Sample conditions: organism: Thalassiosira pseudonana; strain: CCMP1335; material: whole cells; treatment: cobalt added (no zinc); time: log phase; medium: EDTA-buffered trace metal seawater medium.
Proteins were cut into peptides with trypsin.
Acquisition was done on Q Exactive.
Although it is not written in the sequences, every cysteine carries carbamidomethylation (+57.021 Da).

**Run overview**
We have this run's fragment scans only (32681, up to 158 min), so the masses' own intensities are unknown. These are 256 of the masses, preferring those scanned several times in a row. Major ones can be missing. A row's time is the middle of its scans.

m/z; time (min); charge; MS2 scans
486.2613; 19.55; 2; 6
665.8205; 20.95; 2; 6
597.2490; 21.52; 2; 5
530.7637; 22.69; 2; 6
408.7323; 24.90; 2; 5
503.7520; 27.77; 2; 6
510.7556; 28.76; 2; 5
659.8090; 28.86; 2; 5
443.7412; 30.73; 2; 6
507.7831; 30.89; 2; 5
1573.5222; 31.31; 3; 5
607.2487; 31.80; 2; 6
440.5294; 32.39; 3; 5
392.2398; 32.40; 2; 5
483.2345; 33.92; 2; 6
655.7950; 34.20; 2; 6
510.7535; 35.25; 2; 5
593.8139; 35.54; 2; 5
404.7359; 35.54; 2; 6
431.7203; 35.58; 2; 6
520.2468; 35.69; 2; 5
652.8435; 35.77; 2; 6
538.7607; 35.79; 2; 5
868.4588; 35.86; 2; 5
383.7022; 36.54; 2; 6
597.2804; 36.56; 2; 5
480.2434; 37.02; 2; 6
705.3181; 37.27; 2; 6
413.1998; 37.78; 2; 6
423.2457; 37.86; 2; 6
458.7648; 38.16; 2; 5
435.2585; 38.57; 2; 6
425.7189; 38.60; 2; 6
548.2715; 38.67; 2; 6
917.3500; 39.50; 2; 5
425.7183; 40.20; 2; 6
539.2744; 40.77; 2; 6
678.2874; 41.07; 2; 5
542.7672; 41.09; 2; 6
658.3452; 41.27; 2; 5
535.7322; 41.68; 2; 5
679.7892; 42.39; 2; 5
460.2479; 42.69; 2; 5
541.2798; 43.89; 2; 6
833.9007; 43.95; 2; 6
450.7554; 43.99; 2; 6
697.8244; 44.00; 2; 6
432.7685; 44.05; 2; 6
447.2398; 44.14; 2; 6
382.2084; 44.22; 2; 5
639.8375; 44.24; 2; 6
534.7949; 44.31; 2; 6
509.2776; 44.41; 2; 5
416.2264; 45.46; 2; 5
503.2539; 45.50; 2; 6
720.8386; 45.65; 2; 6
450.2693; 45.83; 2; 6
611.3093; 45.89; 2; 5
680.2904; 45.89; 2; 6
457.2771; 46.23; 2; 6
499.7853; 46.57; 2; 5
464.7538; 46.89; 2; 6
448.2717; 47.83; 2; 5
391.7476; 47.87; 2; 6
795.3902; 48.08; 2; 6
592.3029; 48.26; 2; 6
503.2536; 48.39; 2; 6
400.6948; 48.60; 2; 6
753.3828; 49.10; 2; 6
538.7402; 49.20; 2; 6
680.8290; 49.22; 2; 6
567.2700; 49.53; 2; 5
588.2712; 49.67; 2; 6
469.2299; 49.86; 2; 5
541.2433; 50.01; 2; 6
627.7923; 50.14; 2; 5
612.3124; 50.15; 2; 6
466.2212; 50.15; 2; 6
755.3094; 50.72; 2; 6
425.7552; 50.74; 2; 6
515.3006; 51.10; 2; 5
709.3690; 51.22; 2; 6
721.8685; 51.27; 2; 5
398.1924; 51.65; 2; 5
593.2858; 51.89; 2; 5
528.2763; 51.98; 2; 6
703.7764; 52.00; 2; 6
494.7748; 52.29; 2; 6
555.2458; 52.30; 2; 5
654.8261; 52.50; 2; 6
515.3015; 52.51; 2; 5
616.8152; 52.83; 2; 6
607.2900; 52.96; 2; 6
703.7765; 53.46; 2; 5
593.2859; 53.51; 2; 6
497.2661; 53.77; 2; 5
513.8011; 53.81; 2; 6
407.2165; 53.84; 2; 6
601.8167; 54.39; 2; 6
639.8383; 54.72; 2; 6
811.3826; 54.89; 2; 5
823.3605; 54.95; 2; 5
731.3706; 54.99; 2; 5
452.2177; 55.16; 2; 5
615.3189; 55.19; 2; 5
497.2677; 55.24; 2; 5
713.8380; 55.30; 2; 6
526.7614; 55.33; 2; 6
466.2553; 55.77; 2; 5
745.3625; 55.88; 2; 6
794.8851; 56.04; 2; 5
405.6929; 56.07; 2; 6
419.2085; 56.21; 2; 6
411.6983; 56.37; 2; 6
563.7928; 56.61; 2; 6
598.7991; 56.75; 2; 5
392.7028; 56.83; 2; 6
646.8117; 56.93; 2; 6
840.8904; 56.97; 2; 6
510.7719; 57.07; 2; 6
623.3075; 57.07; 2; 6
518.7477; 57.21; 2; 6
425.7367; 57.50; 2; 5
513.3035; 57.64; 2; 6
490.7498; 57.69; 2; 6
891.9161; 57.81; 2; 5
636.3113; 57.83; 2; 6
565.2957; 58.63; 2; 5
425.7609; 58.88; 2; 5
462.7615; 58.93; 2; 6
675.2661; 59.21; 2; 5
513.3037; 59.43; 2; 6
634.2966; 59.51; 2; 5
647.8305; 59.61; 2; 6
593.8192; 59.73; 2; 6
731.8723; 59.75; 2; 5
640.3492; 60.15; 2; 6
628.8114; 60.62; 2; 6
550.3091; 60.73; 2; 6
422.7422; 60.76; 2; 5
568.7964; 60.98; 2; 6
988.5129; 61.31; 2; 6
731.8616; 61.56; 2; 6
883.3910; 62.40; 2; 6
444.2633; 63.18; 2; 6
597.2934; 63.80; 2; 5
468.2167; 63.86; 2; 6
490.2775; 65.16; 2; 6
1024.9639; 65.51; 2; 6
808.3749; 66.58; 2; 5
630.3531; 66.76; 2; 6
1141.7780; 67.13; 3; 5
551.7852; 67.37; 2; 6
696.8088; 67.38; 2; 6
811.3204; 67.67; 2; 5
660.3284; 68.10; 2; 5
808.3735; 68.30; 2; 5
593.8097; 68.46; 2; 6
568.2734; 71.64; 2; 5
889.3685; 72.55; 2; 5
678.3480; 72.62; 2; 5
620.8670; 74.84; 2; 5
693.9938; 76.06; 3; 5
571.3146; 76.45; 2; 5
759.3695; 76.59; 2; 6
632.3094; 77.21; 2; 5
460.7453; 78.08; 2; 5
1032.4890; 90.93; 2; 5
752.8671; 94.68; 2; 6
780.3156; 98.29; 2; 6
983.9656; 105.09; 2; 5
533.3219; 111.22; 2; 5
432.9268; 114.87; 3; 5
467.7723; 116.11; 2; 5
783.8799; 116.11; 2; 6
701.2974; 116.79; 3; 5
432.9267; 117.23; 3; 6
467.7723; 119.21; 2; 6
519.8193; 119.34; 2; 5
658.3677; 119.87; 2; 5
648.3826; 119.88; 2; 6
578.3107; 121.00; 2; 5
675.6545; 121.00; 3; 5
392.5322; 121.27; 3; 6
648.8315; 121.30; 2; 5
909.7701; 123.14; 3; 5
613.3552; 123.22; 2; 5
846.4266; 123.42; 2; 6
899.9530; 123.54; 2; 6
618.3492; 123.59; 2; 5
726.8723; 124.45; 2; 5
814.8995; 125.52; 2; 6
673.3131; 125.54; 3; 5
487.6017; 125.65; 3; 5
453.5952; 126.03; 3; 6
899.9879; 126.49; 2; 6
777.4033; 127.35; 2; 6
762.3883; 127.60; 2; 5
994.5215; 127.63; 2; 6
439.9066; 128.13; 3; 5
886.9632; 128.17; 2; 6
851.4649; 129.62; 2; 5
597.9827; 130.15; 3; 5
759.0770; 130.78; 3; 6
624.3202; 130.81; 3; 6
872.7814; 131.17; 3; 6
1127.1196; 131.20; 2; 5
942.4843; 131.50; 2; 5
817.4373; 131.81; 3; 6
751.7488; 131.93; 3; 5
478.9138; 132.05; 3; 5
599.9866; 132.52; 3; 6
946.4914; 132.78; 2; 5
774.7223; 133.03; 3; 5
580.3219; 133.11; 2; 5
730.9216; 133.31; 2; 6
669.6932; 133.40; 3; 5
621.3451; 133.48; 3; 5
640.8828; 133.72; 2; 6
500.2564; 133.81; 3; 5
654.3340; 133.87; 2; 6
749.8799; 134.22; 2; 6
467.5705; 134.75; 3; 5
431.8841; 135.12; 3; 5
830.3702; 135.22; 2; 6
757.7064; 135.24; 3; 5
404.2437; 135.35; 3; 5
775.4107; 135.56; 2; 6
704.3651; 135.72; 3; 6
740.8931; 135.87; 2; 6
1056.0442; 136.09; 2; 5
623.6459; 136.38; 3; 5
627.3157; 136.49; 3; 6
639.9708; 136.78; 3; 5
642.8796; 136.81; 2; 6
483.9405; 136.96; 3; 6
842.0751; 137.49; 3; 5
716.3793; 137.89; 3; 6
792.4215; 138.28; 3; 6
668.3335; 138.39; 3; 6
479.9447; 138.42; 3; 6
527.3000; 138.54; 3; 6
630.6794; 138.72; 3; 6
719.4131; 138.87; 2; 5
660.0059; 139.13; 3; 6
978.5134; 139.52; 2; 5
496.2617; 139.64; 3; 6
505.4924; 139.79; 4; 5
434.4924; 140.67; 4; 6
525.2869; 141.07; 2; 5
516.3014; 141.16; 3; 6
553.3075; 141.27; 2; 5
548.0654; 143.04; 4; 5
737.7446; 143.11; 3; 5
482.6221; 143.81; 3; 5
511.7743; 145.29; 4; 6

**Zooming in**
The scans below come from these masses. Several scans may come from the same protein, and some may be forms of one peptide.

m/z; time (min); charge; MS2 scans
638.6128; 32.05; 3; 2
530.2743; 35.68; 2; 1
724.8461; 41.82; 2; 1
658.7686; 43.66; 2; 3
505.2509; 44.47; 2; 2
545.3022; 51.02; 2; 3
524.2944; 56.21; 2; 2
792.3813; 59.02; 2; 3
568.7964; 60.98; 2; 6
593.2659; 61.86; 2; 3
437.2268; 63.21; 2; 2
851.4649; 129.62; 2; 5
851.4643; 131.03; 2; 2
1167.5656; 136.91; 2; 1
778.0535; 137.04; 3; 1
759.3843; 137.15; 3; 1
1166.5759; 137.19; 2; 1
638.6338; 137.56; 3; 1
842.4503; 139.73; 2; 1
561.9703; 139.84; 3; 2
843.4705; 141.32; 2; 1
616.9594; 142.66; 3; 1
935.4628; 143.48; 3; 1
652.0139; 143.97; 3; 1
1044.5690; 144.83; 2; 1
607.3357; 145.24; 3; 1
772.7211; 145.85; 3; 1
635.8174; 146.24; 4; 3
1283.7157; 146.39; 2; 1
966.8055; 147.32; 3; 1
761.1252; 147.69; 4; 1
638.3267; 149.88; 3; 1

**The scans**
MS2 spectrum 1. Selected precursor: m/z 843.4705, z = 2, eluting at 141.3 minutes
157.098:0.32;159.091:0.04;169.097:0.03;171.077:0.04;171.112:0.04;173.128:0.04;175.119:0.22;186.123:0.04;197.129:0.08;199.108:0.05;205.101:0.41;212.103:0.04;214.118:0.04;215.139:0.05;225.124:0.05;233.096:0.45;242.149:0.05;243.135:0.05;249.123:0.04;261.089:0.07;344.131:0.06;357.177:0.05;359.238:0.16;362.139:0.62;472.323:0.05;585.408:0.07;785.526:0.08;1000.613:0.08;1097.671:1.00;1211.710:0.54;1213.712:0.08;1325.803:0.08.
Assigned peaks:
  175.119 y1
  359.238 y3
  472.323 y4
  585.408 y5
  785.526 y7
  1000.613 y9
  1097.671 y10
  1211.710 y11
  233.096 b2
  362.139 b3
  344.131 b3-H2O
  205.101 a2
  171.112 internal PT-CO
  199.108 internal PT
  212.103 internal NP
  215.139 internal EI-CO
  225.124 internal EI-H2O
  243.135 internal EI
  261.089 internal ME
  357.177 internal EIN
Candidate: TMEINPTNSIIIALR
Confidence in the match: confident, 99%
Protein: HSP90 family member (HSP90_1, B8C637, Thalassiosira pseudonana)

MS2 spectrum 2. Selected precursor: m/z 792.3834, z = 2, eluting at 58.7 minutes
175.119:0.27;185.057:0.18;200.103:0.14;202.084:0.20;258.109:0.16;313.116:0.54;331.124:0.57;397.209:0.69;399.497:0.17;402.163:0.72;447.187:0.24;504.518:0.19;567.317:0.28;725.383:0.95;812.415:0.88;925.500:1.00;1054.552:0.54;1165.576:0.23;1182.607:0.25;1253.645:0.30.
Assigned peaks:
  397.209 y3
  567.317 y5
  725.383 y7
  812.415 y8
  925.500 y9
  1054.552 y10
  1182.607 y11
  1253.645 y12
  331.124 b3
  402.163 b4
  1165.576 y11-NH3
  185.057 b2-H2O
  313.116 b3-H2O
  200.103 internal QA
  258.109 internal QE
Candidate: DSQAQELSGTGLSYK
Confidence in the match: confident, 99%
Protein: Uncharacterized protein (THAPSDRAFT_3463, B8BXV5, Thalassiosira pseudonana)

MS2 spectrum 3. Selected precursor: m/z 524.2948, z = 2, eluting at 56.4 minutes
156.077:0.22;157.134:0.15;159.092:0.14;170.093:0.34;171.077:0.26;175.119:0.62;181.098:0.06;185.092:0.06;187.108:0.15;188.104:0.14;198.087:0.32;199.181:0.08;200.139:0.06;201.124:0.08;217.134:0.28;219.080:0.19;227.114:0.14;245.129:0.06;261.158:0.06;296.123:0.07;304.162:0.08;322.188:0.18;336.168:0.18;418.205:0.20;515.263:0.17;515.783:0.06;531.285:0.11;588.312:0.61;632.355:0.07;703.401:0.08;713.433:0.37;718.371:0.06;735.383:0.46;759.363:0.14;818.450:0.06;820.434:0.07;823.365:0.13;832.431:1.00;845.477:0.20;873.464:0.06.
Assigned peaks: no ion series assigned
Candidate: unknown

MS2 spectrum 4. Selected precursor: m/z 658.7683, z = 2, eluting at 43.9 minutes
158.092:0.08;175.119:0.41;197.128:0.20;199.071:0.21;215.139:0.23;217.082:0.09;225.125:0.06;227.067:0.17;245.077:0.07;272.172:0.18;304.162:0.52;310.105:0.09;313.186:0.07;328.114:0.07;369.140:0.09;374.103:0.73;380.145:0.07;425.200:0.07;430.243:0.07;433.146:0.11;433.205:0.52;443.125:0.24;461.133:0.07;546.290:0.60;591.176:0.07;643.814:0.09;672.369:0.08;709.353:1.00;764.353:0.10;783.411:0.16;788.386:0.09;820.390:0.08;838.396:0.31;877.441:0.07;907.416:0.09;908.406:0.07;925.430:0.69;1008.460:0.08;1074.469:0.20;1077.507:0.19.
Assigned peaks:
  175.119 y1
  304.162 y2
  433.205 y3
  546.290 y4
  709.353 y5
  838.396 y6
  925.430 y7
  245.077 b2
  158.092 y1-NH3
  820.390 y6-H2O
  907.416 y7-H2O
  908.406 y7-NH3
  1008.460 y8-CH4SO
  227.067 b2-H2O
  328.114 b3-CH4SO
  374.103 b3-H2O
  461.133 b4-H2O
  217.082 a2
  380.145 internal SEY
Candidate: EDM[Oxidation]SEYLEER
Confidence in the match: confident, 99%
Protein: HSP90 family member (HSP90_1, B8C637, Thalassiosira pseudonana)

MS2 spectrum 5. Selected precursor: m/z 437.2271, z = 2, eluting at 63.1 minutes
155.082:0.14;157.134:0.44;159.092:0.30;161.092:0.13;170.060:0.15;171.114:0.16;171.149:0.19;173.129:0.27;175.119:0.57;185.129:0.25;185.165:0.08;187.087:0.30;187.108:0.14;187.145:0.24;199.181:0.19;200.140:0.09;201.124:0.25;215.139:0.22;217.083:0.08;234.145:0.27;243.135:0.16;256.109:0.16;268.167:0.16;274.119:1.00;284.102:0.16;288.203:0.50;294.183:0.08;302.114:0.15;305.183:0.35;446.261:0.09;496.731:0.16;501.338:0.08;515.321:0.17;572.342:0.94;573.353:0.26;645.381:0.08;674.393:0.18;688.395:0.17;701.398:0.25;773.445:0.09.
Assigned peaks:
  234.145 y2
  305.183 y3
  515.321 y5
  572.342 y6
  302.114 b2
  201.124 y4-NH3 2+
  284.102 b2-H2O
  274.119 a2
  268.167 internal GPL
  159.092 Imm-W
Candidate: DWGPLASK
Confidence in the match: tentative, 50%
Protein: Uncharacterized protein (THAPSDRAFT_3463, B8BXV5, Thalassiosira pseudonana), if the peptide is right

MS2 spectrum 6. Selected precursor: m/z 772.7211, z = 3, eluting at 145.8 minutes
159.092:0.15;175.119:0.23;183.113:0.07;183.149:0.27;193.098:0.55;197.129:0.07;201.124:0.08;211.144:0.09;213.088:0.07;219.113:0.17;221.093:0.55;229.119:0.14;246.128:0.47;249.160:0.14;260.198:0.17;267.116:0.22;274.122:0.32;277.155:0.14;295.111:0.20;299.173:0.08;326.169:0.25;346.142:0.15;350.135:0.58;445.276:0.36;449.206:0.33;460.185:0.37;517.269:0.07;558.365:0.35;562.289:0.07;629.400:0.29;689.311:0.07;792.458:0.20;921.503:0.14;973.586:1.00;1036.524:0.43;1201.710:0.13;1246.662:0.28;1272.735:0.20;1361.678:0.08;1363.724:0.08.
Assigned peaks:
  260.198 y2
  445.276 y4
  558.365 y5
  629.400 y6
  792.458 y7
  921.503 y8
  1036.524 y9
  1246.662 y11
  1361.678 y12
  221.093 b2
  350.135 b3
  449.206 b4
  562.289 b5
  193.098 a2
  183.149 internal PI-CO
  201.124 internal EV-CO
  211.144 internal PI
  213.088 internal DP
  229.119 internal EV
  249.160 internal IY-CO
  267.116 internal YM-CO
  277.155 internal IY
  295.111 internal YM
  299.173 internal IGQ
  326.169 internal DPI
  346.142 internal MVD
  689.311 internal PIDEYA
Candidate: GYEVIYMVDPIDEYAIGQLK
Confidence in the match: confident, 99%
Protein: HSP90 family member (HSP90_1, B8C637, Thalassiosira pseudonana)

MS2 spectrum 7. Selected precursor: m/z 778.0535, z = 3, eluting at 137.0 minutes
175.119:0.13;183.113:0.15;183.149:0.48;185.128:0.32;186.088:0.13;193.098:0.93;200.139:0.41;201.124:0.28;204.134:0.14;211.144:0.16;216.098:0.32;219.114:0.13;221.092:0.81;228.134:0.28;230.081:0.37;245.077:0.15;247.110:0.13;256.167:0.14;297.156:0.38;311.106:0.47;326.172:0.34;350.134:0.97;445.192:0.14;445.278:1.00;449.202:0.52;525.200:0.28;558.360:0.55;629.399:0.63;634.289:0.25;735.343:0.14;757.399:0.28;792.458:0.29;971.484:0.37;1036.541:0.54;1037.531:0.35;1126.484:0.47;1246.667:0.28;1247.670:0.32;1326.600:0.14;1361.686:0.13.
Relative to scan 6, the neutral mass is about 16.00 Da heavier. Recurring here: scan 6's b4, y4, y5, y6, y7, y9, y11 and y12.
Assigned peaks:
  445.278 y4
  558.360 y5
  629.399 y6
  792.458 y7
  1036.541 y9
  1246.667 y11
  1361.686 y12
  221.092 b2
  350.134 b3
  449.202 b4
  193.098 a2
  183.149 internal PI-CO
  185.128 internal AI
  186.088 internal GQ
  211.144 internal PI
  245.077 internal DE
  247.110 internal M[Oxidation]V
  311.106 internal YM[Oxidation]
  326.172 internal DPI
  525.200 internal YM[Oxidation]VD
  1247.670 y11 13C
Candidate: GYEVIYM[Oxidation]VDPIDEYAIGQLK
Confidence in the match: confident, 99%
Protein: HSP90 family member (HSP90_1, B8C637, Thalassiosira pseudonana)

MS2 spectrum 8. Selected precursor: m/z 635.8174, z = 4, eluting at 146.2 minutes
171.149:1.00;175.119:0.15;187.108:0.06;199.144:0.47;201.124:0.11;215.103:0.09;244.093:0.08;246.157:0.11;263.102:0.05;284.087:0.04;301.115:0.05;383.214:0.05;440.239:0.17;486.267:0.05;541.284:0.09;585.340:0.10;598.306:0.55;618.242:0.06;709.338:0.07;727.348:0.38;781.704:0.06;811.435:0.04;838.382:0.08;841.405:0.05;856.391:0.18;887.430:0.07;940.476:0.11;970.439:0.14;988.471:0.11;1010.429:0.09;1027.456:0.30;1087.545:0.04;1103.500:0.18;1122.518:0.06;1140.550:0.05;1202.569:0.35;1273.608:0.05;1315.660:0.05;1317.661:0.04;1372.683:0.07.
Assigned peaks:
  175.119 y1
  246.157 y2
  383.214 y3
  440.239 y4
  541.284 y5
  598.306 y6
  727.348 y7
  856.391 y8
  970.439 y9
  1027.456 y10
  1140.550 y11
  199.144 b2
  709.338 y7-H2O
  838.382 y8-H2O
  1010.429 y10-NH3
  171.149 a2
  187.108 internal VD-CO
  215.103 internal VD
  244.093 internal NE
  263.102 internal FD
  301.115 internal GNE
  486.267 internal DTLR
  618.242 internal PEEFD
Candidate: VVVDTLRPEEFDLGNEEGTGHAR
Confidence in the match: confident, 99%
Protein: Guanine nucleotide binding protein beta subunit-like protein (THAPSDRAFT_26063, B8BQ72, Thalassiosira pseudonana)

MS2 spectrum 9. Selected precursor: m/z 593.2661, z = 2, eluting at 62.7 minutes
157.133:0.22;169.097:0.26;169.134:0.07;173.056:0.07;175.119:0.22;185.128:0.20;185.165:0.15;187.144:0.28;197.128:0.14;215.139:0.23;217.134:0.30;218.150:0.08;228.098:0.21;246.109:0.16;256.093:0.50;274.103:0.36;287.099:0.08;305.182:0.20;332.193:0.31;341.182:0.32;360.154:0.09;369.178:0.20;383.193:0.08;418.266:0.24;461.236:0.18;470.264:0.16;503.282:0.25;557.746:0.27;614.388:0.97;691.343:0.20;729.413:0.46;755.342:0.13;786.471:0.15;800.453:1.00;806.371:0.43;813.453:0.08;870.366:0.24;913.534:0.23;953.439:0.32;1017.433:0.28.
Assigned peaks:
  218.150 y2
  332.193 y4
  461.236 y5
  755.342 y7
  870.366 y8
  1017.433 y9
  557.746 y10 2+
  169.097 b2
  691.343 y7-CH4SO
  806.371 y8-CH4SO
  953.439 y9-CH4SO
Candidate: APFDM[Oxidation]FEGGAK
Confidence in the match: confident, 99%
Protein: HSP90 family member (HSP90_1, B8C637, Thalassiosira pseudonana)
Looks chimeric with: DGTIADPVLGTK, charge 2, m/z 593.82; its peaks: b2 173.056, b3 274.103, y3 305.182, y4 418.266, y6 614.388, y7 729.413, y8 800.453, y9 913.534

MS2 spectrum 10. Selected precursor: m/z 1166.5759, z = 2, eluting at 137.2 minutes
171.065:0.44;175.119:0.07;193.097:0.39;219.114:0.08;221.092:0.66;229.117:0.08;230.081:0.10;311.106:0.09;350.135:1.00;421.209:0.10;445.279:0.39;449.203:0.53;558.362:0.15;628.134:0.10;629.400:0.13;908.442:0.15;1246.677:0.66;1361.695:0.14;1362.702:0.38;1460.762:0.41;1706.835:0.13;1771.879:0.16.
Same neutral mass as scan 7, in a different charge state and at about the same time. The peaks in common include scan 7's b2, b3, b4, y4, y5, y6, y11 and y12.
Assigned peaks:
  445.279 y4
  558.362 y5
  629.400 y6
  1246.677 y11
  1361.695 y12
  1460.762 y13
  221.092 b2
  350.135 b3
  449.203 b4
  193.097 a2
  421.209 a4
  229.117 internal EV
  311.106 internal YM[Oxidation]
Candidate: GYEVIYM[Oxidation]VDPIDEYAIGQLK
Confidence in the match: fairly confident, 90%
Protein: HSP90 family member (HSP90_1, B8C637, Thalassiosira pseudonana)

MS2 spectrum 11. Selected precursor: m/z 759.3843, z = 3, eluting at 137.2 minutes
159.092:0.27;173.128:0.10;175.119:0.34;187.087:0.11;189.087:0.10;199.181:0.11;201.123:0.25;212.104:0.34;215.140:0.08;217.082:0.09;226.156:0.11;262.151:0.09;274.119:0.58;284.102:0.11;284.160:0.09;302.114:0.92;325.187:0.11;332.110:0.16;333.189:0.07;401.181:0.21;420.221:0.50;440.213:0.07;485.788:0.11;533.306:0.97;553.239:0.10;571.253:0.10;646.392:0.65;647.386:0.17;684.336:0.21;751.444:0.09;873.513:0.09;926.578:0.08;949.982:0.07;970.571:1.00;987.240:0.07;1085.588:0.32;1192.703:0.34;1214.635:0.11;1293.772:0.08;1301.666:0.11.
Assigned peaks:
  175.119 y1
  262.151 y2
  333.189 y3
  420.221 y4
  533.306 y5
  646.392 y6
  873.513 y8
  970.571 y9
  485.788 y9 2+
  1085.588 y10
  1214.635 y11
  1301.666 y12
  302.114 b2
  401.181 b3
  284.102 b2-H2O
  571.253 b5-H2O
  684.336 b6-H2O
  274.119 a2
  173.128 internal VT-CO
  189.087 internal TS
  201.123 internal VT
  212.104 internal PN
  217.082 internal SE
  325.187 internal PNL
  332.110 internal SED
  440.213 internal DPNL
  159.092 Imm-W
Candidate: DWVTSIATTSEDPNLILSASR
Confidence in the match: confident, 99%
Protein: Guanine nucleotide binding protein beta subunit-like protein (THAPSDRAFT_26063, B8BQ72, Thalassiosira pseudonana)

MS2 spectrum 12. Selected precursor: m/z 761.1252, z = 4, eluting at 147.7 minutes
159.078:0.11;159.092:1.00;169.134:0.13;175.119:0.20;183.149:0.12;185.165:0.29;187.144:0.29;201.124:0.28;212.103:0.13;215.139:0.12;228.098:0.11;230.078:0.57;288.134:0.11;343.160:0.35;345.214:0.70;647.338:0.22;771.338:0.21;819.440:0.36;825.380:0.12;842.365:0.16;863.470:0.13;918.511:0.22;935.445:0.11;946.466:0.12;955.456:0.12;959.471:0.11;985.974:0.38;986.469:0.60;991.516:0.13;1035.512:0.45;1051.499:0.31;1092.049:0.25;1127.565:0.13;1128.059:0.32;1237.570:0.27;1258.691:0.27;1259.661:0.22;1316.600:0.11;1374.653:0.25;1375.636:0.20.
Assigned peaks:
  345.214 y3
  647.338 y7
  1051.499 y11
  1237.570 y12
  1374.653 y13
  935.445 y18 2+
  985.974 y19 2+
  1035.512 y20 2+
  1092.049 y21 2+
  1127.565 y22 2+
  288.134 b2
  946.466 y10-H2O
  771.338 b7-NH3
  842.365 b8-NH3
  955.456 b9-NH3
  159.078 internal SA
  201.124 internal VT
  230.078 internal DN
  159.092 Imm-W
  986.469 y19 2+ 13C
  1128.059 y22 2+ 13C
Candidate: WTSADNLALVTATSVHHWSSTEGSSAPTK
Confidence in the match: fairly confident, 90%
Protein: Clathrin heavy chain (CHC, B8C8U9, Thalassiosira pseudonana)

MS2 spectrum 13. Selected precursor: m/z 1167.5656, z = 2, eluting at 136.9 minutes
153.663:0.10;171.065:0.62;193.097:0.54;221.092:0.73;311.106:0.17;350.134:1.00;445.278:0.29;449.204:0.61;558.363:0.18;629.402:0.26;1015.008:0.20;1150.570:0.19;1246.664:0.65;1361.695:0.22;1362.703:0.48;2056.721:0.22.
Assigned peaks:
  445.278 y4
  558.363 y5
  629.402 y6
  1246.664 y11
  1361.695 y12
  221.092 b2
  350.134 b3
  449.204 b4
  193.097 a2
  311.106 internal YM[Oxidation]
  1362.703 y12 13C
Candidate: GYEVIYM[Oxidation]VDPIDEYAIGQLK as its M+2 isotope
Confidence in the match: fairly confident, 90%
Protein: HSP90 family member (HSP90_1, B8C637, Thalassiosira pseudonana)

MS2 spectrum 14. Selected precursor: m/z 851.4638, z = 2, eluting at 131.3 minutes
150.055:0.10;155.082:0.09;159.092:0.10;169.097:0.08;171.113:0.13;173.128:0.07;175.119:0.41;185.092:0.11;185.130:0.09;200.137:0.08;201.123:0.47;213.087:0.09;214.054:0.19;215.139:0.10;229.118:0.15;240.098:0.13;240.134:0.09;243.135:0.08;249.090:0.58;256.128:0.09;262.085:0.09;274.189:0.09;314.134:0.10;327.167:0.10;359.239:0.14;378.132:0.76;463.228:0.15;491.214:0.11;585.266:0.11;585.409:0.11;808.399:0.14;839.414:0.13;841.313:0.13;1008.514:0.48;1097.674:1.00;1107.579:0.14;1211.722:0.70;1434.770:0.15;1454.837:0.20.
Compared with scan 1, this peptide measures about 15.99 Da heavier. Shared peaks include that scan's y1, y3, y5, y10 and y11. Shifted by that mass: scan 1's b2 to 249.090, b3 to 378.132.
Assigned peaks:
  175.119 y1
  359.239 y3
  585.409 y5
  1097.674 y10
  1211.722 y11
  249.090 b2
  378.132 b3
  491.214 b4
  185.092 b2-CH4SO
  314.134 b3-CH4SO
  173.128 internal SI-CO
  185.130 internal IA
  201.123 internal SI
  215.139 internal EI-CO
  243.135 internal EI
Candidate: TM[Oxidation]EINPTNSIIIALR
Confidence in the match: confident, 99%
Protein: HSP90 family member (HSP90_1, B8C637, Thalassiosira pseudonana)

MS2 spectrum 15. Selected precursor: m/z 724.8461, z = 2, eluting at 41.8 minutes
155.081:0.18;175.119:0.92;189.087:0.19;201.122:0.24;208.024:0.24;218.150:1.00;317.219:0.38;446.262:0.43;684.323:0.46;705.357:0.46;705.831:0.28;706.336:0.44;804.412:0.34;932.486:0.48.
Assigned peaks:
  218.150 y2
  317.219 y3
  446.262 y4
  705.357 y6
  932.486 y8
  155.081 b2
  201.122 y2-NH3
Candidate: GPTNM[Oxidation]QVCVEVAK
Confidence in the match: confident, 99%
Protein: Clathrin heavy chain (CHC, B8C8U9, Thalassiosira pseudonana)

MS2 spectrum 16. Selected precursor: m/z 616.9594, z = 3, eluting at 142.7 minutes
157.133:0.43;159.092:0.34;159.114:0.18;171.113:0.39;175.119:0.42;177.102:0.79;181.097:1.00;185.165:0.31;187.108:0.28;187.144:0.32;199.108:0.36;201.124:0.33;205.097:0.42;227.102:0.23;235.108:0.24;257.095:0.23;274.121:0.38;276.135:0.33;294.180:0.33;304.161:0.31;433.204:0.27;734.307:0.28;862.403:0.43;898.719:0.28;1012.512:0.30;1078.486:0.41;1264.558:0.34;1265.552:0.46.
Assigned peaks:
  175.119 y1
  304.161 y2
  433.204 y3
  734.307 y5
  862.403 y6
  1078.486 y8
  1264.558 y9
  274.121 b2
  159.092 Imm-W
  1265.552 y9 13C
Candidate: ICPTIWTDKWDEER
Confidence in the match: confident, 99%
Protein: Uncharacterized protein (THAPSDRAFT_31113, B8BSI6, Thalassiosira pseudonana)

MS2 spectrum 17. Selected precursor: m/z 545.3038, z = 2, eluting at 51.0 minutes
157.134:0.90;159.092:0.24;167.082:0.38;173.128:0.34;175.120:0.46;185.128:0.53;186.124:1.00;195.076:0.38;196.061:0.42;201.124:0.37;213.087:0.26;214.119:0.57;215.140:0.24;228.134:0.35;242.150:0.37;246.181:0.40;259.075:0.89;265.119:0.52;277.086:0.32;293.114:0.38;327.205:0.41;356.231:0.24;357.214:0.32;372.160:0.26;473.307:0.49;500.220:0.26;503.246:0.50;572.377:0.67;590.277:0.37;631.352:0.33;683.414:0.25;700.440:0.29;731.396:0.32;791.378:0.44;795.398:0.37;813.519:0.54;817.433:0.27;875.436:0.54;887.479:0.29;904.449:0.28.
Assigned peaks:
  246.181 y2
  473.307 y4
  572.377 y5
  700.440 y6
  813.519 y7
  277.086 b2
  356.231 y3-H2O
  357.214 y3-NH3
  683.414 y6-NH3
  213.087 b2-CH4SO
  259.075 b2-H2O
  372.160 b3-H2O
  500.220 b4-H2O
  327.205 internal QVV
Candidate: EM[Oxidation]LQVVQVK
Confidence in the match: confident, 99%
Protein: VTC domain-containing protein (THAPSDRAFT_43150, B8CGM0, Thalassiosira pseudonana)

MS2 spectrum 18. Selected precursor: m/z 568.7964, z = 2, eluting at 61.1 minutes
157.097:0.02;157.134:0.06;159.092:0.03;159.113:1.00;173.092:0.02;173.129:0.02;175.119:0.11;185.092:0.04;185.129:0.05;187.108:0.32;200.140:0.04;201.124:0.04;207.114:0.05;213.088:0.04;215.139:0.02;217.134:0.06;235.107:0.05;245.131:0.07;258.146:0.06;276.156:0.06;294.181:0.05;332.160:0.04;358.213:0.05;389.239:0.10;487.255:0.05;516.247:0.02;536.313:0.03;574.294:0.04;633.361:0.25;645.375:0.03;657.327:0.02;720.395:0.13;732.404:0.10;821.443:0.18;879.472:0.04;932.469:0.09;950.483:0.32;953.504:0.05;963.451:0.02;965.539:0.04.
Assigned peaks:
  276.156 y2
  389.239 y3
  536.313 y4
  633.361 y5
  720.395 y6
  821.443 y7
  950.483 y8
  187.108 b2
  258.146 y2-H2O
  932.469 y8-H2O
  159.113 a2
  157.097 internal SP-CO
  185.092 internal SP
  217.134 internal PF-CO
  245.131 internal PF
  332.160 internal SPF
  358.213 internal PFL
  487.255 internal PFLE
Candidate: SVETSPFLEK
Confidence in the match: confident, 99%
Protein: HSP90 family member (HSP90_1, B8C637, Thalassiosira pseudonana)

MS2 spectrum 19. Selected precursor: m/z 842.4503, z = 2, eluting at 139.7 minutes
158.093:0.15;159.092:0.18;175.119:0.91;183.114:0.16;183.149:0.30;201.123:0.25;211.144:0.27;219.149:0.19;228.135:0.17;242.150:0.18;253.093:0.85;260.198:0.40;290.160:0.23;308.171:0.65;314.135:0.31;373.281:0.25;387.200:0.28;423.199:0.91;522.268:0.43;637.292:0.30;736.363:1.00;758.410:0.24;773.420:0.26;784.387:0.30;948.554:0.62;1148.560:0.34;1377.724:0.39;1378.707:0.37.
Assigned peaks:
  260.198 y2
  373.281 y3
  308.171 b3
  423.199 b4
  522.268 b5
  637.292 b6
  736.363 b7
  1148.560 b11
  290.160 b3-H2O
  253.093 internal HD
  314.135 internal PTD
Candidate: GIHDVDVPTDVYLLK
Confidence in the match: confident, 99%
Protein: Uncharacterized protein (THAPSDRAFT_4385, B8BZ49, Thalassiosira pseudonana)

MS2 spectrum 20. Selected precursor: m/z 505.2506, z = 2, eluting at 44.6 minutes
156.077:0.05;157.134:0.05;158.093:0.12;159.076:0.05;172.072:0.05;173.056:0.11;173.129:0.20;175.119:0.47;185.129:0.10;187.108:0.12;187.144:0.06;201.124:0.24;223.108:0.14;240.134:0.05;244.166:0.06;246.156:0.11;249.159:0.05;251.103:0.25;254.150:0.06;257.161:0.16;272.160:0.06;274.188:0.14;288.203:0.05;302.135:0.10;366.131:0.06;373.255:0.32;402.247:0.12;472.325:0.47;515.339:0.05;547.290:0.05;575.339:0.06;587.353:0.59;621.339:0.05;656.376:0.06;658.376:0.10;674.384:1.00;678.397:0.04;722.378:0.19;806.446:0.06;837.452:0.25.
Assigned peaks:
  175.119 y1
  274.188 y2
  373.255 y3
  472.325 y4
  587.353 y5
  674.384 y6
  837.452 y7
  173.056 b2
  158.093 y1-NH3
  257.161 y2-NH3
  656.376 y6-H2O
  223.108 internal YS-CO
  251.103 internal YS
  302.135 internal SDV
  366.131 internal DYS
Candidate: GDYSDVVVR
Confidence in the match: confident, 99%
Protein: VTC domain-containing protein (THAPSDRAFT_43150, B8CGM0, Thalassiosira pseudonana)

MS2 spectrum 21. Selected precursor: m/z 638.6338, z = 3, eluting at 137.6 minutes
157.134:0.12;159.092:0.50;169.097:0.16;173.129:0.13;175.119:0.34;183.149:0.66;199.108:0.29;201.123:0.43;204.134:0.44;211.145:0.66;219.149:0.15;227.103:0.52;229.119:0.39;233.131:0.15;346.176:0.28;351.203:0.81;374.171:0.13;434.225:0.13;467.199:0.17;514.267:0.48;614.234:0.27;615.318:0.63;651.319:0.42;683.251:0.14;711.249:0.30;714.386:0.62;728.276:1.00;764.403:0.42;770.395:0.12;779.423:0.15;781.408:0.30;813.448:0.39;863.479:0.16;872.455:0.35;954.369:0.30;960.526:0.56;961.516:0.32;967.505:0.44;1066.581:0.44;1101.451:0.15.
Assigned peaks:
  204.134 y2
  351.203 y3
  514.267 y4
  615.318 y5
  714.386 y6
  813.448 y7
  960.526 y8
  467.199 b4
  614.234 b5
  728.276 b6
  954.369 b8
  1101.451 b9
  711.249 b6-NH3
  173.129 internal VT-CO
  199.108 internal PE-CO
  201.123 internal VT
  227.103 internal PE
  374.171 internal PEF
Candidate: NSHQM[Oxidation]NPEFVVTYFGK
Confidence in the match: confident, 99%
Protein: Clathrin heavy chain (CHC, B8C8U9, Thalassiosira pseudonana)

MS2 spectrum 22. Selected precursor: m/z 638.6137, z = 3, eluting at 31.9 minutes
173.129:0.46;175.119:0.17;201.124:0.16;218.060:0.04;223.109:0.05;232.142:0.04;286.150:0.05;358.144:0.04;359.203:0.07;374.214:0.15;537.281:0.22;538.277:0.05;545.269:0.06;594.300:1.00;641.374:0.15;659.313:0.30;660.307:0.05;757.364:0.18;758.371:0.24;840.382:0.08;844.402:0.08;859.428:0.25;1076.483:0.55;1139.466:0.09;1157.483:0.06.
Assigned peaks:
  175.119 y1
  374.214 y3
  537.281 y4
  594.300 y5
  757.364 y6
  844.402 y7
  840.382 b8
  1157.483 b11
  286.150 y2-NH3
  1139.466 b11-H2O
Candidate: LTHSNTGEDDSYGYAQR
Confidence in the match: fairly confident, 90%
Protein: Guanine nucleotide binding protein beta subunit-like protein (THAPSDRAFT_26063, B8BQ72, Thalassiosira pseudonana)

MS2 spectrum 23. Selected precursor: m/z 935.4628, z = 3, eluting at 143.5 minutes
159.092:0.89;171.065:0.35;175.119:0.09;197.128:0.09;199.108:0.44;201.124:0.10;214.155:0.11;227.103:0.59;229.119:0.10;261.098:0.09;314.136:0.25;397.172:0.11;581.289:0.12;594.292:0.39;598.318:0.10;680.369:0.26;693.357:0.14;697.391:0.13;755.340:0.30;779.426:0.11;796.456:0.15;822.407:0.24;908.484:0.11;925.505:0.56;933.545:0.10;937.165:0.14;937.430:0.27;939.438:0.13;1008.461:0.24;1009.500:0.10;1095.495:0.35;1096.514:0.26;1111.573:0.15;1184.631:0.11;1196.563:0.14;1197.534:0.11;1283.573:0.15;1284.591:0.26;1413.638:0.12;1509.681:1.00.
Assigned peaks:
  594.292 y5
  693.357 y6
  822.407 y7
  937.430 y8
  1008.461 y9
  1095.495 y10
  1196.563 y11
  1283.573 y12
  1509.681 y14
  755.340 y14 2+
  598.318 b5
  697.391 b6
  796.456 b7
  925.505 b8
  1111.573 b9
  581.289 b5-NH3
  680.369 b6-NH3
  779.426 b7-NH3
  908.484 b8-NH3
  214.155 a2
  199.108 internal PE-CO
  201.124 internal TV
  227.103 internal PE
  229.119 internal ID
  314.136 internal PES
  159.092 Imm-W
Candidate: QLIDQVVEWALPESTSADEVSCTVK
Confidence in the match: confident, 99%
Protein: Clathrin heavy chain (CHC, B8C8U9, Thalassiosira pseudonana)

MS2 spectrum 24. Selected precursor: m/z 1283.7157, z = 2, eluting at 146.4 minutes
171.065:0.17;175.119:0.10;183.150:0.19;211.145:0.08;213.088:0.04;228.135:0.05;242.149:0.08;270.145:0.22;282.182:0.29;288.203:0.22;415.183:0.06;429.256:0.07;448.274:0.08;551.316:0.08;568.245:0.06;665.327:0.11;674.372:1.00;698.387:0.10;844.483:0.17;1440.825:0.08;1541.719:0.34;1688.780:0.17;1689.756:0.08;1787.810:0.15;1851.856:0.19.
Assigned peaks:
  448.274 y4
  674.372 y6
  844.483 y8
  1440.825 y13
  270.145 b3
  551.316 b6
  698.387 b7
  242.149 a3
  183.150 internal PI-CO
  211.145 internal PI
  228.135 internal LN
  282.182 internal PIA
  415.183 internal PETS
Candidate: [Acetyl]-AGVPIAFSEVLNLQQLGIPETSIK
Confidence in the match: fairly confident, 90%
Protein: Clathrin heavy chain (CHC, B8C8U9, Thalassiosira pseudonana)

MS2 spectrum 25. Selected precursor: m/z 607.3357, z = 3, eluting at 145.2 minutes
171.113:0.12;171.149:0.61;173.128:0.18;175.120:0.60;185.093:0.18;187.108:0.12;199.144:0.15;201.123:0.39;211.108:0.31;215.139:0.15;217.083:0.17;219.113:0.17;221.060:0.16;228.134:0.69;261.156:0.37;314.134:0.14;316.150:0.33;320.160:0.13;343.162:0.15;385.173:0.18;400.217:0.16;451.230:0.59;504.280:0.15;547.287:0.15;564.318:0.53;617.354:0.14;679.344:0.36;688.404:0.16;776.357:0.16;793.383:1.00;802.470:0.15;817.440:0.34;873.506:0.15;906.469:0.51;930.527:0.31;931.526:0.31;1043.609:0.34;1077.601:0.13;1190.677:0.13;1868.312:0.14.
Assigned peaks:
  261.156 y2
  504.280 y4
  688.404 y6
  817.440 y7
  930.527 y8
  1043.609 y9
  1190.677 y10
  228.134 b2
  400.217 y7-H2O 2+
  211.108 b2-NH3
  320.160 internal TAF
  931.526 y8 13C
Candidate: VQETTAFLLEALKDNK
Confidence in the match: fairly confident, 90%
Protein: Clathrin heavy chain (CHC, B8C8U9, Thalassiosira pseudonana)

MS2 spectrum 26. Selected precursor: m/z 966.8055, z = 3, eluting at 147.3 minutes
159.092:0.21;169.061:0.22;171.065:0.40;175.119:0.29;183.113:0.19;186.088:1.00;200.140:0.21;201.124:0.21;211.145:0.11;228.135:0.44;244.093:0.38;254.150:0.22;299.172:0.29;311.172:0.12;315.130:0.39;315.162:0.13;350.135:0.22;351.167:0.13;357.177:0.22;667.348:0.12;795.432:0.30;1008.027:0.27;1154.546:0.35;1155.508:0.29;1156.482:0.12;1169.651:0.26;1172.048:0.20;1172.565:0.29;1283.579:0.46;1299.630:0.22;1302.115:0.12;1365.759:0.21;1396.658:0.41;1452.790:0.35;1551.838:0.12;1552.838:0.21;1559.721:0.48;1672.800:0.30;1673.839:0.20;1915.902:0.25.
Assigned peaks:
  795.432 y6
  1154.546 y9
  1283.579 y10
  1396.658 y11
  1559.721 y12
  1672.800 y13
  1915.902 y15
  1172.048 y19 2+
  186.088 b2
  299.172 b3
  200.140 y3-NH3 2+
  169.061 b2-NH3
  183.113 internal LS-H2O
  201.124 internal LS
  228.135 internal NL
  244.093 internal NE
  315.130 internal NEA
  357.177 internal LNE
Candidate: ANLSAVNEALNELYIEDEDYESLRK
Confidence in the match: fairly confident, 90%
Protein: Clathrin heavy chain (CHC, B8C8U9, Thalassiosira pseudonana)

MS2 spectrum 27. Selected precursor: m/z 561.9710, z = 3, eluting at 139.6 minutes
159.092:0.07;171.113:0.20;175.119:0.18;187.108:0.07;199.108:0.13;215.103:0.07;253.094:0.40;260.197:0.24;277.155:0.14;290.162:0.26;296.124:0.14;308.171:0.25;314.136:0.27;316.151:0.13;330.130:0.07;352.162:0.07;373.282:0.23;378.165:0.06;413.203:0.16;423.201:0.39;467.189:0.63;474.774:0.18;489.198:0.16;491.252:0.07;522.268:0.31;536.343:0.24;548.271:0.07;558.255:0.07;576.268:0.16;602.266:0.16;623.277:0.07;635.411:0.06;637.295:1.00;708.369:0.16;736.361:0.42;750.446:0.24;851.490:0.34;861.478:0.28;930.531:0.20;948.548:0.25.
Same neutral mass as scan 19, at another charge and at about the same time. The peaks in common include that scan's b3, b4, b5, b6, b7, y2 and y3.
Assigned peaks:
  260.197 y2
  373.282 y3
  536.343 y4
  635.411 y5
  750.446 y6
  851.490 y7
  948.548 y8
  474.774 y8 2+
  171.113 b2
  308.171 b3
  423.201 b4
  522.268 b5
  637.295 b6
  736.361 b7
  930.531 y8-H2O
  290.162 b3-H2O
  708.369 a7
  187.108 internal DV-CO
  199.108 internal PT
  215.103 internal DV
  253.094 internal HD
  277.155 internal YL
  296.124 internal PTD-H2O
  314.136 internal PTD
  316.151 internal TDV
  330.130 internal DVD
  352.162 internal HDV
  378.165 internal DVY
  413.203 internal DVPT
  467.189 internal HDVD
  491.252 internal DVYL
  576.268 internal PTDVY
Candidate: GIHDVDVPTDVYLLK
Confidence in the match: confident, 99%
Protein: Uncharacterized protein (THAPSDRAFT_4385, B8BZ49, Thalassiosira pseudonana)

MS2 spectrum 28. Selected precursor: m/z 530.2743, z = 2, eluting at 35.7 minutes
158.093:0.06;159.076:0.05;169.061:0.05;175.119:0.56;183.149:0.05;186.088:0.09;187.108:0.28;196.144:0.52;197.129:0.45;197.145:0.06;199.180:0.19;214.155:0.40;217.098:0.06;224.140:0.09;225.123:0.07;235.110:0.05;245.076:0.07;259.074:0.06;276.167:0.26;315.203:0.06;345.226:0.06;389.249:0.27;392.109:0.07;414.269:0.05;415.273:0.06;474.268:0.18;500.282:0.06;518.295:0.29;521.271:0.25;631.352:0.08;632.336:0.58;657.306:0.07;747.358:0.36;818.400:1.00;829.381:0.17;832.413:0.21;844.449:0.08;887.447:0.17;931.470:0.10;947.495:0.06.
Assigned peaks:
  175.119 y1
  276.167 y2
  389.249 y3
  518.295 y4
  632.336 y5
  747.358 y6
  818.400 y7
  931.470 y8
  158.093 y1-NH3
  500.282 y4-H2O
  224.140 b2-H2O
  225.123 b2-NH3
  214.155 a2
  521.271 precursor-H2O 2+
Candidate: QLADNEITR
Confidence in the match: confident, 99%
Protein: VTC domain-containing protein (THAPSDRAFT_43150, B8CGM0, Thalassiosira pseudonana)

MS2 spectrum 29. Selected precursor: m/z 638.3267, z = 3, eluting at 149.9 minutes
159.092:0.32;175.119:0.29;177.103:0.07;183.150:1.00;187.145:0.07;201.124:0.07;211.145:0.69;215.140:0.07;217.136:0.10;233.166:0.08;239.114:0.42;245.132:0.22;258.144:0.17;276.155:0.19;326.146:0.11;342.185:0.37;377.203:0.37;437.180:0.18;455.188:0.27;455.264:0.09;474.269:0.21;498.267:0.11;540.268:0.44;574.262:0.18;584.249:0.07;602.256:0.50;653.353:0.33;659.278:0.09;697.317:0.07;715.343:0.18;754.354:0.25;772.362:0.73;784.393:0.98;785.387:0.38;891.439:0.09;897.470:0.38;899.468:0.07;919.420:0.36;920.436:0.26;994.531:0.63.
Assigned peaks:
  276.155 y2
  377.203 y3
  540.268 y4
  653.353 y5
  784.393 y6
  897.470 y7
  994.531 y8
  239.114 b2
  326.146 b3
  455.188 b4
  602.256 b5
  715.343 b6
  772.362 b7
  919.420 b8
  258.144 y2-H2O
  437.180 b4-H2O
  584.249 b5-H2O
  754.354 b7-H2O
  574.262 a5
  891.439 a8
  183.150 internal PI-CO
  211.145 internal PI
  217.136 internal IM-CO
  245.132 internal IM
  342.185 internal PIM
Candidate: THSEFIGFPIMLYTEK
Confidence in the match: fairly confident, 90%
Protein: HSP90 family member (HSP90_1, B8C637, Thalassiosira pseudonana)

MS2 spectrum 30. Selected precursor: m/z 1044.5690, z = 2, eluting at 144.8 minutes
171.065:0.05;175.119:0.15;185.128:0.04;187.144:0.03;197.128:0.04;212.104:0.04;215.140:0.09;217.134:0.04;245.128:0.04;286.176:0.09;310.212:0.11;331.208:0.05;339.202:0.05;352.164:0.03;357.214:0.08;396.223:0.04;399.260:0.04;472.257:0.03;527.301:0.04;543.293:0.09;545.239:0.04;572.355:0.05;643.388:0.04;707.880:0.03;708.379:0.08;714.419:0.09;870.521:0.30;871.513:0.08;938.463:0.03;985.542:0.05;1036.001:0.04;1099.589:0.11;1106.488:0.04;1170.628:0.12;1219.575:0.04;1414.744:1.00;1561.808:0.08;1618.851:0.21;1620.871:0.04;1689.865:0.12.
Assigned peaks:
  175.119 y1
  331.208 y3
  572.355 y5
  643.388 y6
  714.419 y7
  870.521 y9
  985.542 y10
  1099.589 y11
  1170.628 y12
  1414.744 y14
  707.880 y14 2+
  1561.808 y15
  1618.851 y16
  1689.865 y17
  215.140 b2
  399.260 b4
  197.128 b2-H2O
  310.212 b3-H2O
  187.144 a2
  185.128 internal LA
  217.134 internal FP-CO
  245.128 internal FP
  286.176 internal TLA
  357.214 internal TLAA
  545.239 internal PFAND
Candidate: LTLAAGFPFANDGVAALQGVR
Confidence in the match: confident, 99%
Protein: Uncharacterized protein (THAPSDRAFT_4385, B8BZ49, Thalassiosira pseudonana)

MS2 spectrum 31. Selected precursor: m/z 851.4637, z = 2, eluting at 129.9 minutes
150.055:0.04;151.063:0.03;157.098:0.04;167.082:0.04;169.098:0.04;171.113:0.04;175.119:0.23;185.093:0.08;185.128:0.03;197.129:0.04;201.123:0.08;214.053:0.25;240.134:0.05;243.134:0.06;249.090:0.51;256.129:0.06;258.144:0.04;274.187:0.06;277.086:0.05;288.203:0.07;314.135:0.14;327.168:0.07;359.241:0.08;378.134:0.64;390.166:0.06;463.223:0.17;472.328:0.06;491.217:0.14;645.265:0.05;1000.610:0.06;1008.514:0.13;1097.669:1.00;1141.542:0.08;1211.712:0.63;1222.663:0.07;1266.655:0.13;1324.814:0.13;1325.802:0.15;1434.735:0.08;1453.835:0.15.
The same precursor as scan 14. The peaks in common include scan 14's b2, b3, b4, y1, y3, y10 and y11.
Assigned peaks:
  175.119 y1
  288.203 y2
  359.241 y3
  472.328 y4
  1000.610 y9
  1097.669 y10
  1211.712 y11
  1453.835 y13
  249.090 b2
  378.134 b3
  491.217 b4
  185.093 b2-CH4SO
  314.135 b3-CH4SO
  463.223 a4
  185.128 internal IA
  201.123 internal SI
  243.134 internal EI
  277.086 internal M[Oxidation]E
Candidate: TM[Oxidation]EINPTNSIIIALR
Confidence in the match: confident, 99%
Protein: HSP90 family member (HSP90_1, B8C637, Thalassiosira pseudonana)

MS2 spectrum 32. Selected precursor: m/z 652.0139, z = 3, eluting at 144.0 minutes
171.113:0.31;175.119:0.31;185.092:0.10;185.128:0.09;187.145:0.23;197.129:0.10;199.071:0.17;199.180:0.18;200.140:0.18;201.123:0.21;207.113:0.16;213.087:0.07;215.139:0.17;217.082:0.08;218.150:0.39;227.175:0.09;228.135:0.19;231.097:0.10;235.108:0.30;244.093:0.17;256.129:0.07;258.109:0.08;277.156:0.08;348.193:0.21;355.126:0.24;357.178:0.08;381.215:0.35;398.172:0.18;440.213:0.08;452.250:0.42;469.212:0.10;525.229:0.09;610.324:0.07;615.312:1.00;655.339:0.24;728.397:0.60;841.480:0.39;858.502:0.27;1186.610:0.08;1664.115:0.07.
Assigned peaks:
  218.150 y2
  381.215 y3
  452.250 y4
  615.312 y5
  728.397 y6
  841.480 y7
  1186.610 y10
  171.113 b2
  655.339 b6
  200.140 y2-H2O
  201.123 y2-NH3
  525.229 b5-NH3
  199.071 internal DT-H2O
  199.180 internal LL-CO
  207.113 internal YA-CO
  213.087 internal TE-H2O
  217.082 internal DT
  227.175 internal LL
  228.135 internal NL
  231.097 internal TE
  235.108 internal YA
  244.093 internal EN
  258.109 internal QE
  277.156 internal IY
  348.193 internal IYA
  357.178 internal ENL
  398.172 internal YAY
Candidate: GLQENLLDTELIYAYAK
Confidence in the match: confident, 99%
Protein: Clathrin heavy chain (CHC, B8C8U9, Thalassiosira pseudonana)

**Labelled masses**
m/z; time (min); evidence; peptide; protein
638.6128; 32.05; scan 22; LTHSNTGEDDSYGYAQR; Guanine nucleotide binding protein beta subunit-like protein (B8BQ72)
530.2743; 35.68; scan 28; QLADNEITR; VTC domain-containing protein (B8CGM0)
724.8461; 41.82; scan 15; GPTNM[Oxidation]QVCVEVAK; CHC
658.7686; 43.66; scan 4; EDM[Oxidation]SEYLEER; HSP90 family member (B8C637)
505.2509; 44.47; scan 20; GDYSDVVVR; VTC domain-containing protein (B8CGM0)
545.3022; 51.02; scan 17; EM[Oxidation]LQVVQVK; VTC domain-containing protein (B8CGM0)
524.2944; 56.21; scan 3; unassigned; -
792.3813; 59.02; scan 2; DSQAQELSGTGLSYK; Uncharacterized protein (B8BXV5)
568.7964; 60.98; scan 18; SVETSPFLEK; HSP90 family member (B8C637)
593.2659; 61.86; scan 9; APFDM[Oxidation]FEGGAK; HSP90 family member (B8C637)
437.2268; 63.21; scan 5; DWGPLASK (uncertain); Uncharacterized protein (B8BXV5), if the peptide is right
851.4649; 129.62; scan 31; TM[Oxidation]EINPTNSIIIALR; HSP90 family member (B8C637)
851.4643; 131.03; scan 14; TM[Oxidation]EINPTNSIIIALR; HSP90 family member (B8C637)
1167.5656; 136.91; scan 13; GYEVIYM[Oxidation]VDPIDEYAIGQLK as its M+2 isotope; HSP90 family member (B8C637)
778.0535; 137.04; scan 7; GYEVIYM[Oxidation]VDPIDEYAIGQLK; HSP90 family member (B8C637)
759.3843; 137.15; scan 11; DWVTSIATTSEDPNLILSASR; Guanine nucleotide binding protein beta subunit-like protein (B8BQ72)
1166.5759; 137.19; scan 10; GYEVIYM[Oxidation]VDPIDEYAIGQLK; HSP90 family member (B8C637)
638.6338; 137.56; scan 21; NSHQM[Oxidation]NPEFVVTYFGK; CHC
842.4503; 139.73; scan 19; GIHDVDVPTDVYLLK; Uncharacterized protein (B8BZ49)
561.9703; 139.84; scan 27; GIHDVDVPTDVYLLK; Uncharacterized protein (B8BZ49)
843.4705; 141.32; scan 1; TMEINPTNSIIIALR; HSP90 family member (B8C637)
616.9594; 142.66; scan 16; ICPTIWTDKWDEER; Uncharacterized protein (B8BSI6)
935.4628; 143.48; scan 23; QLIDQVVEWALPESTSADEVSCTVK; CHC
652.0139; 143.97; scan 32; GLQENLLDTELIYAYAK; CHC
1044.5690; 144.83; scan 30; LTLAAGFPFANDGVAALQGVR; Uncharacterized protein (B8BZ49)
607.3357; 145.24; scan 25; VQETTAFLLEALKDNK; CHC
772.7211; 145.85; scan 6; GYEVIYMVDPIDEYAIGQLK; HSP90 family member (B8C637)
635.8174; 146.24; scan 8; VVVDTLRPEEFDLGNEEGTGHAR; Guanine nucleotide binding protein beta subunit-like protein (B8BQ72)
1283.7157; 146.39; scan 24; [Acetyl]-AGVPIAFSEVLNLQQLGIPETSIK; CHC
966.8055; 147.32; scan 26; ANLSAVNEALNELYIEDEDYESLRK; CHC
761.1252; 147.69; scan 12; WTSADNLALVTATSVHHWSSTEGSSAPTK; CHC
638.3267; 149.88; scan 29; THSEFIGFPIMLYTEK; HSP90 family member (B8C637)

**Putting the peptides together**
- Scans 1, 4, 6, 7, 9, 10, 13, 14, 18, 29 and 31: 6 peptides of HSP90 family member (HSP90_1, B8C637, Thalassiosira pseudonana). These scans cover residues 181-190, 198-213, 321-331, 477-486, 491-510 and 609-623 of its 706 residues.
- Scans 8, 11 and 22: 3 peptides of Guanine nucleotide binding protein beta subunit-like protein (THAPSDRAFT_26063, B8BQ72, Thalassiosira pseudonana). These scans cover residues 16-36, 45-61 and 271-293 of its 326 residues.
- Scans 12, 15, 21, 23, 24, 25, 26 and 32: 8 peptides of Clathrin heavy chain (CHC, B8C8U9, Thalassiosira pseudonana). These scans cover residues 2-25, 108-136, 560-575, 644-659, 676-688, 972-996, 1181-1197 and 1477-1501 of its 1718 residues.
- Scans 17, 20 and 28: 3 peptides of VTC domain-containing protein (THAPSDRAFT_43150, B8CGM0, Thalassiosira pseudonana). These scans cover residues 35-43, 213-221 and 275-283 of its 589 residues.
- Scans 19, 27 and 30: 2 peptides of Uncharacterized protein (THAPSDRAFT_4385, B8BZ49, Thalassiosira pseudonana). These scans cover residues 194-214 and 279-293 of its 414 residues.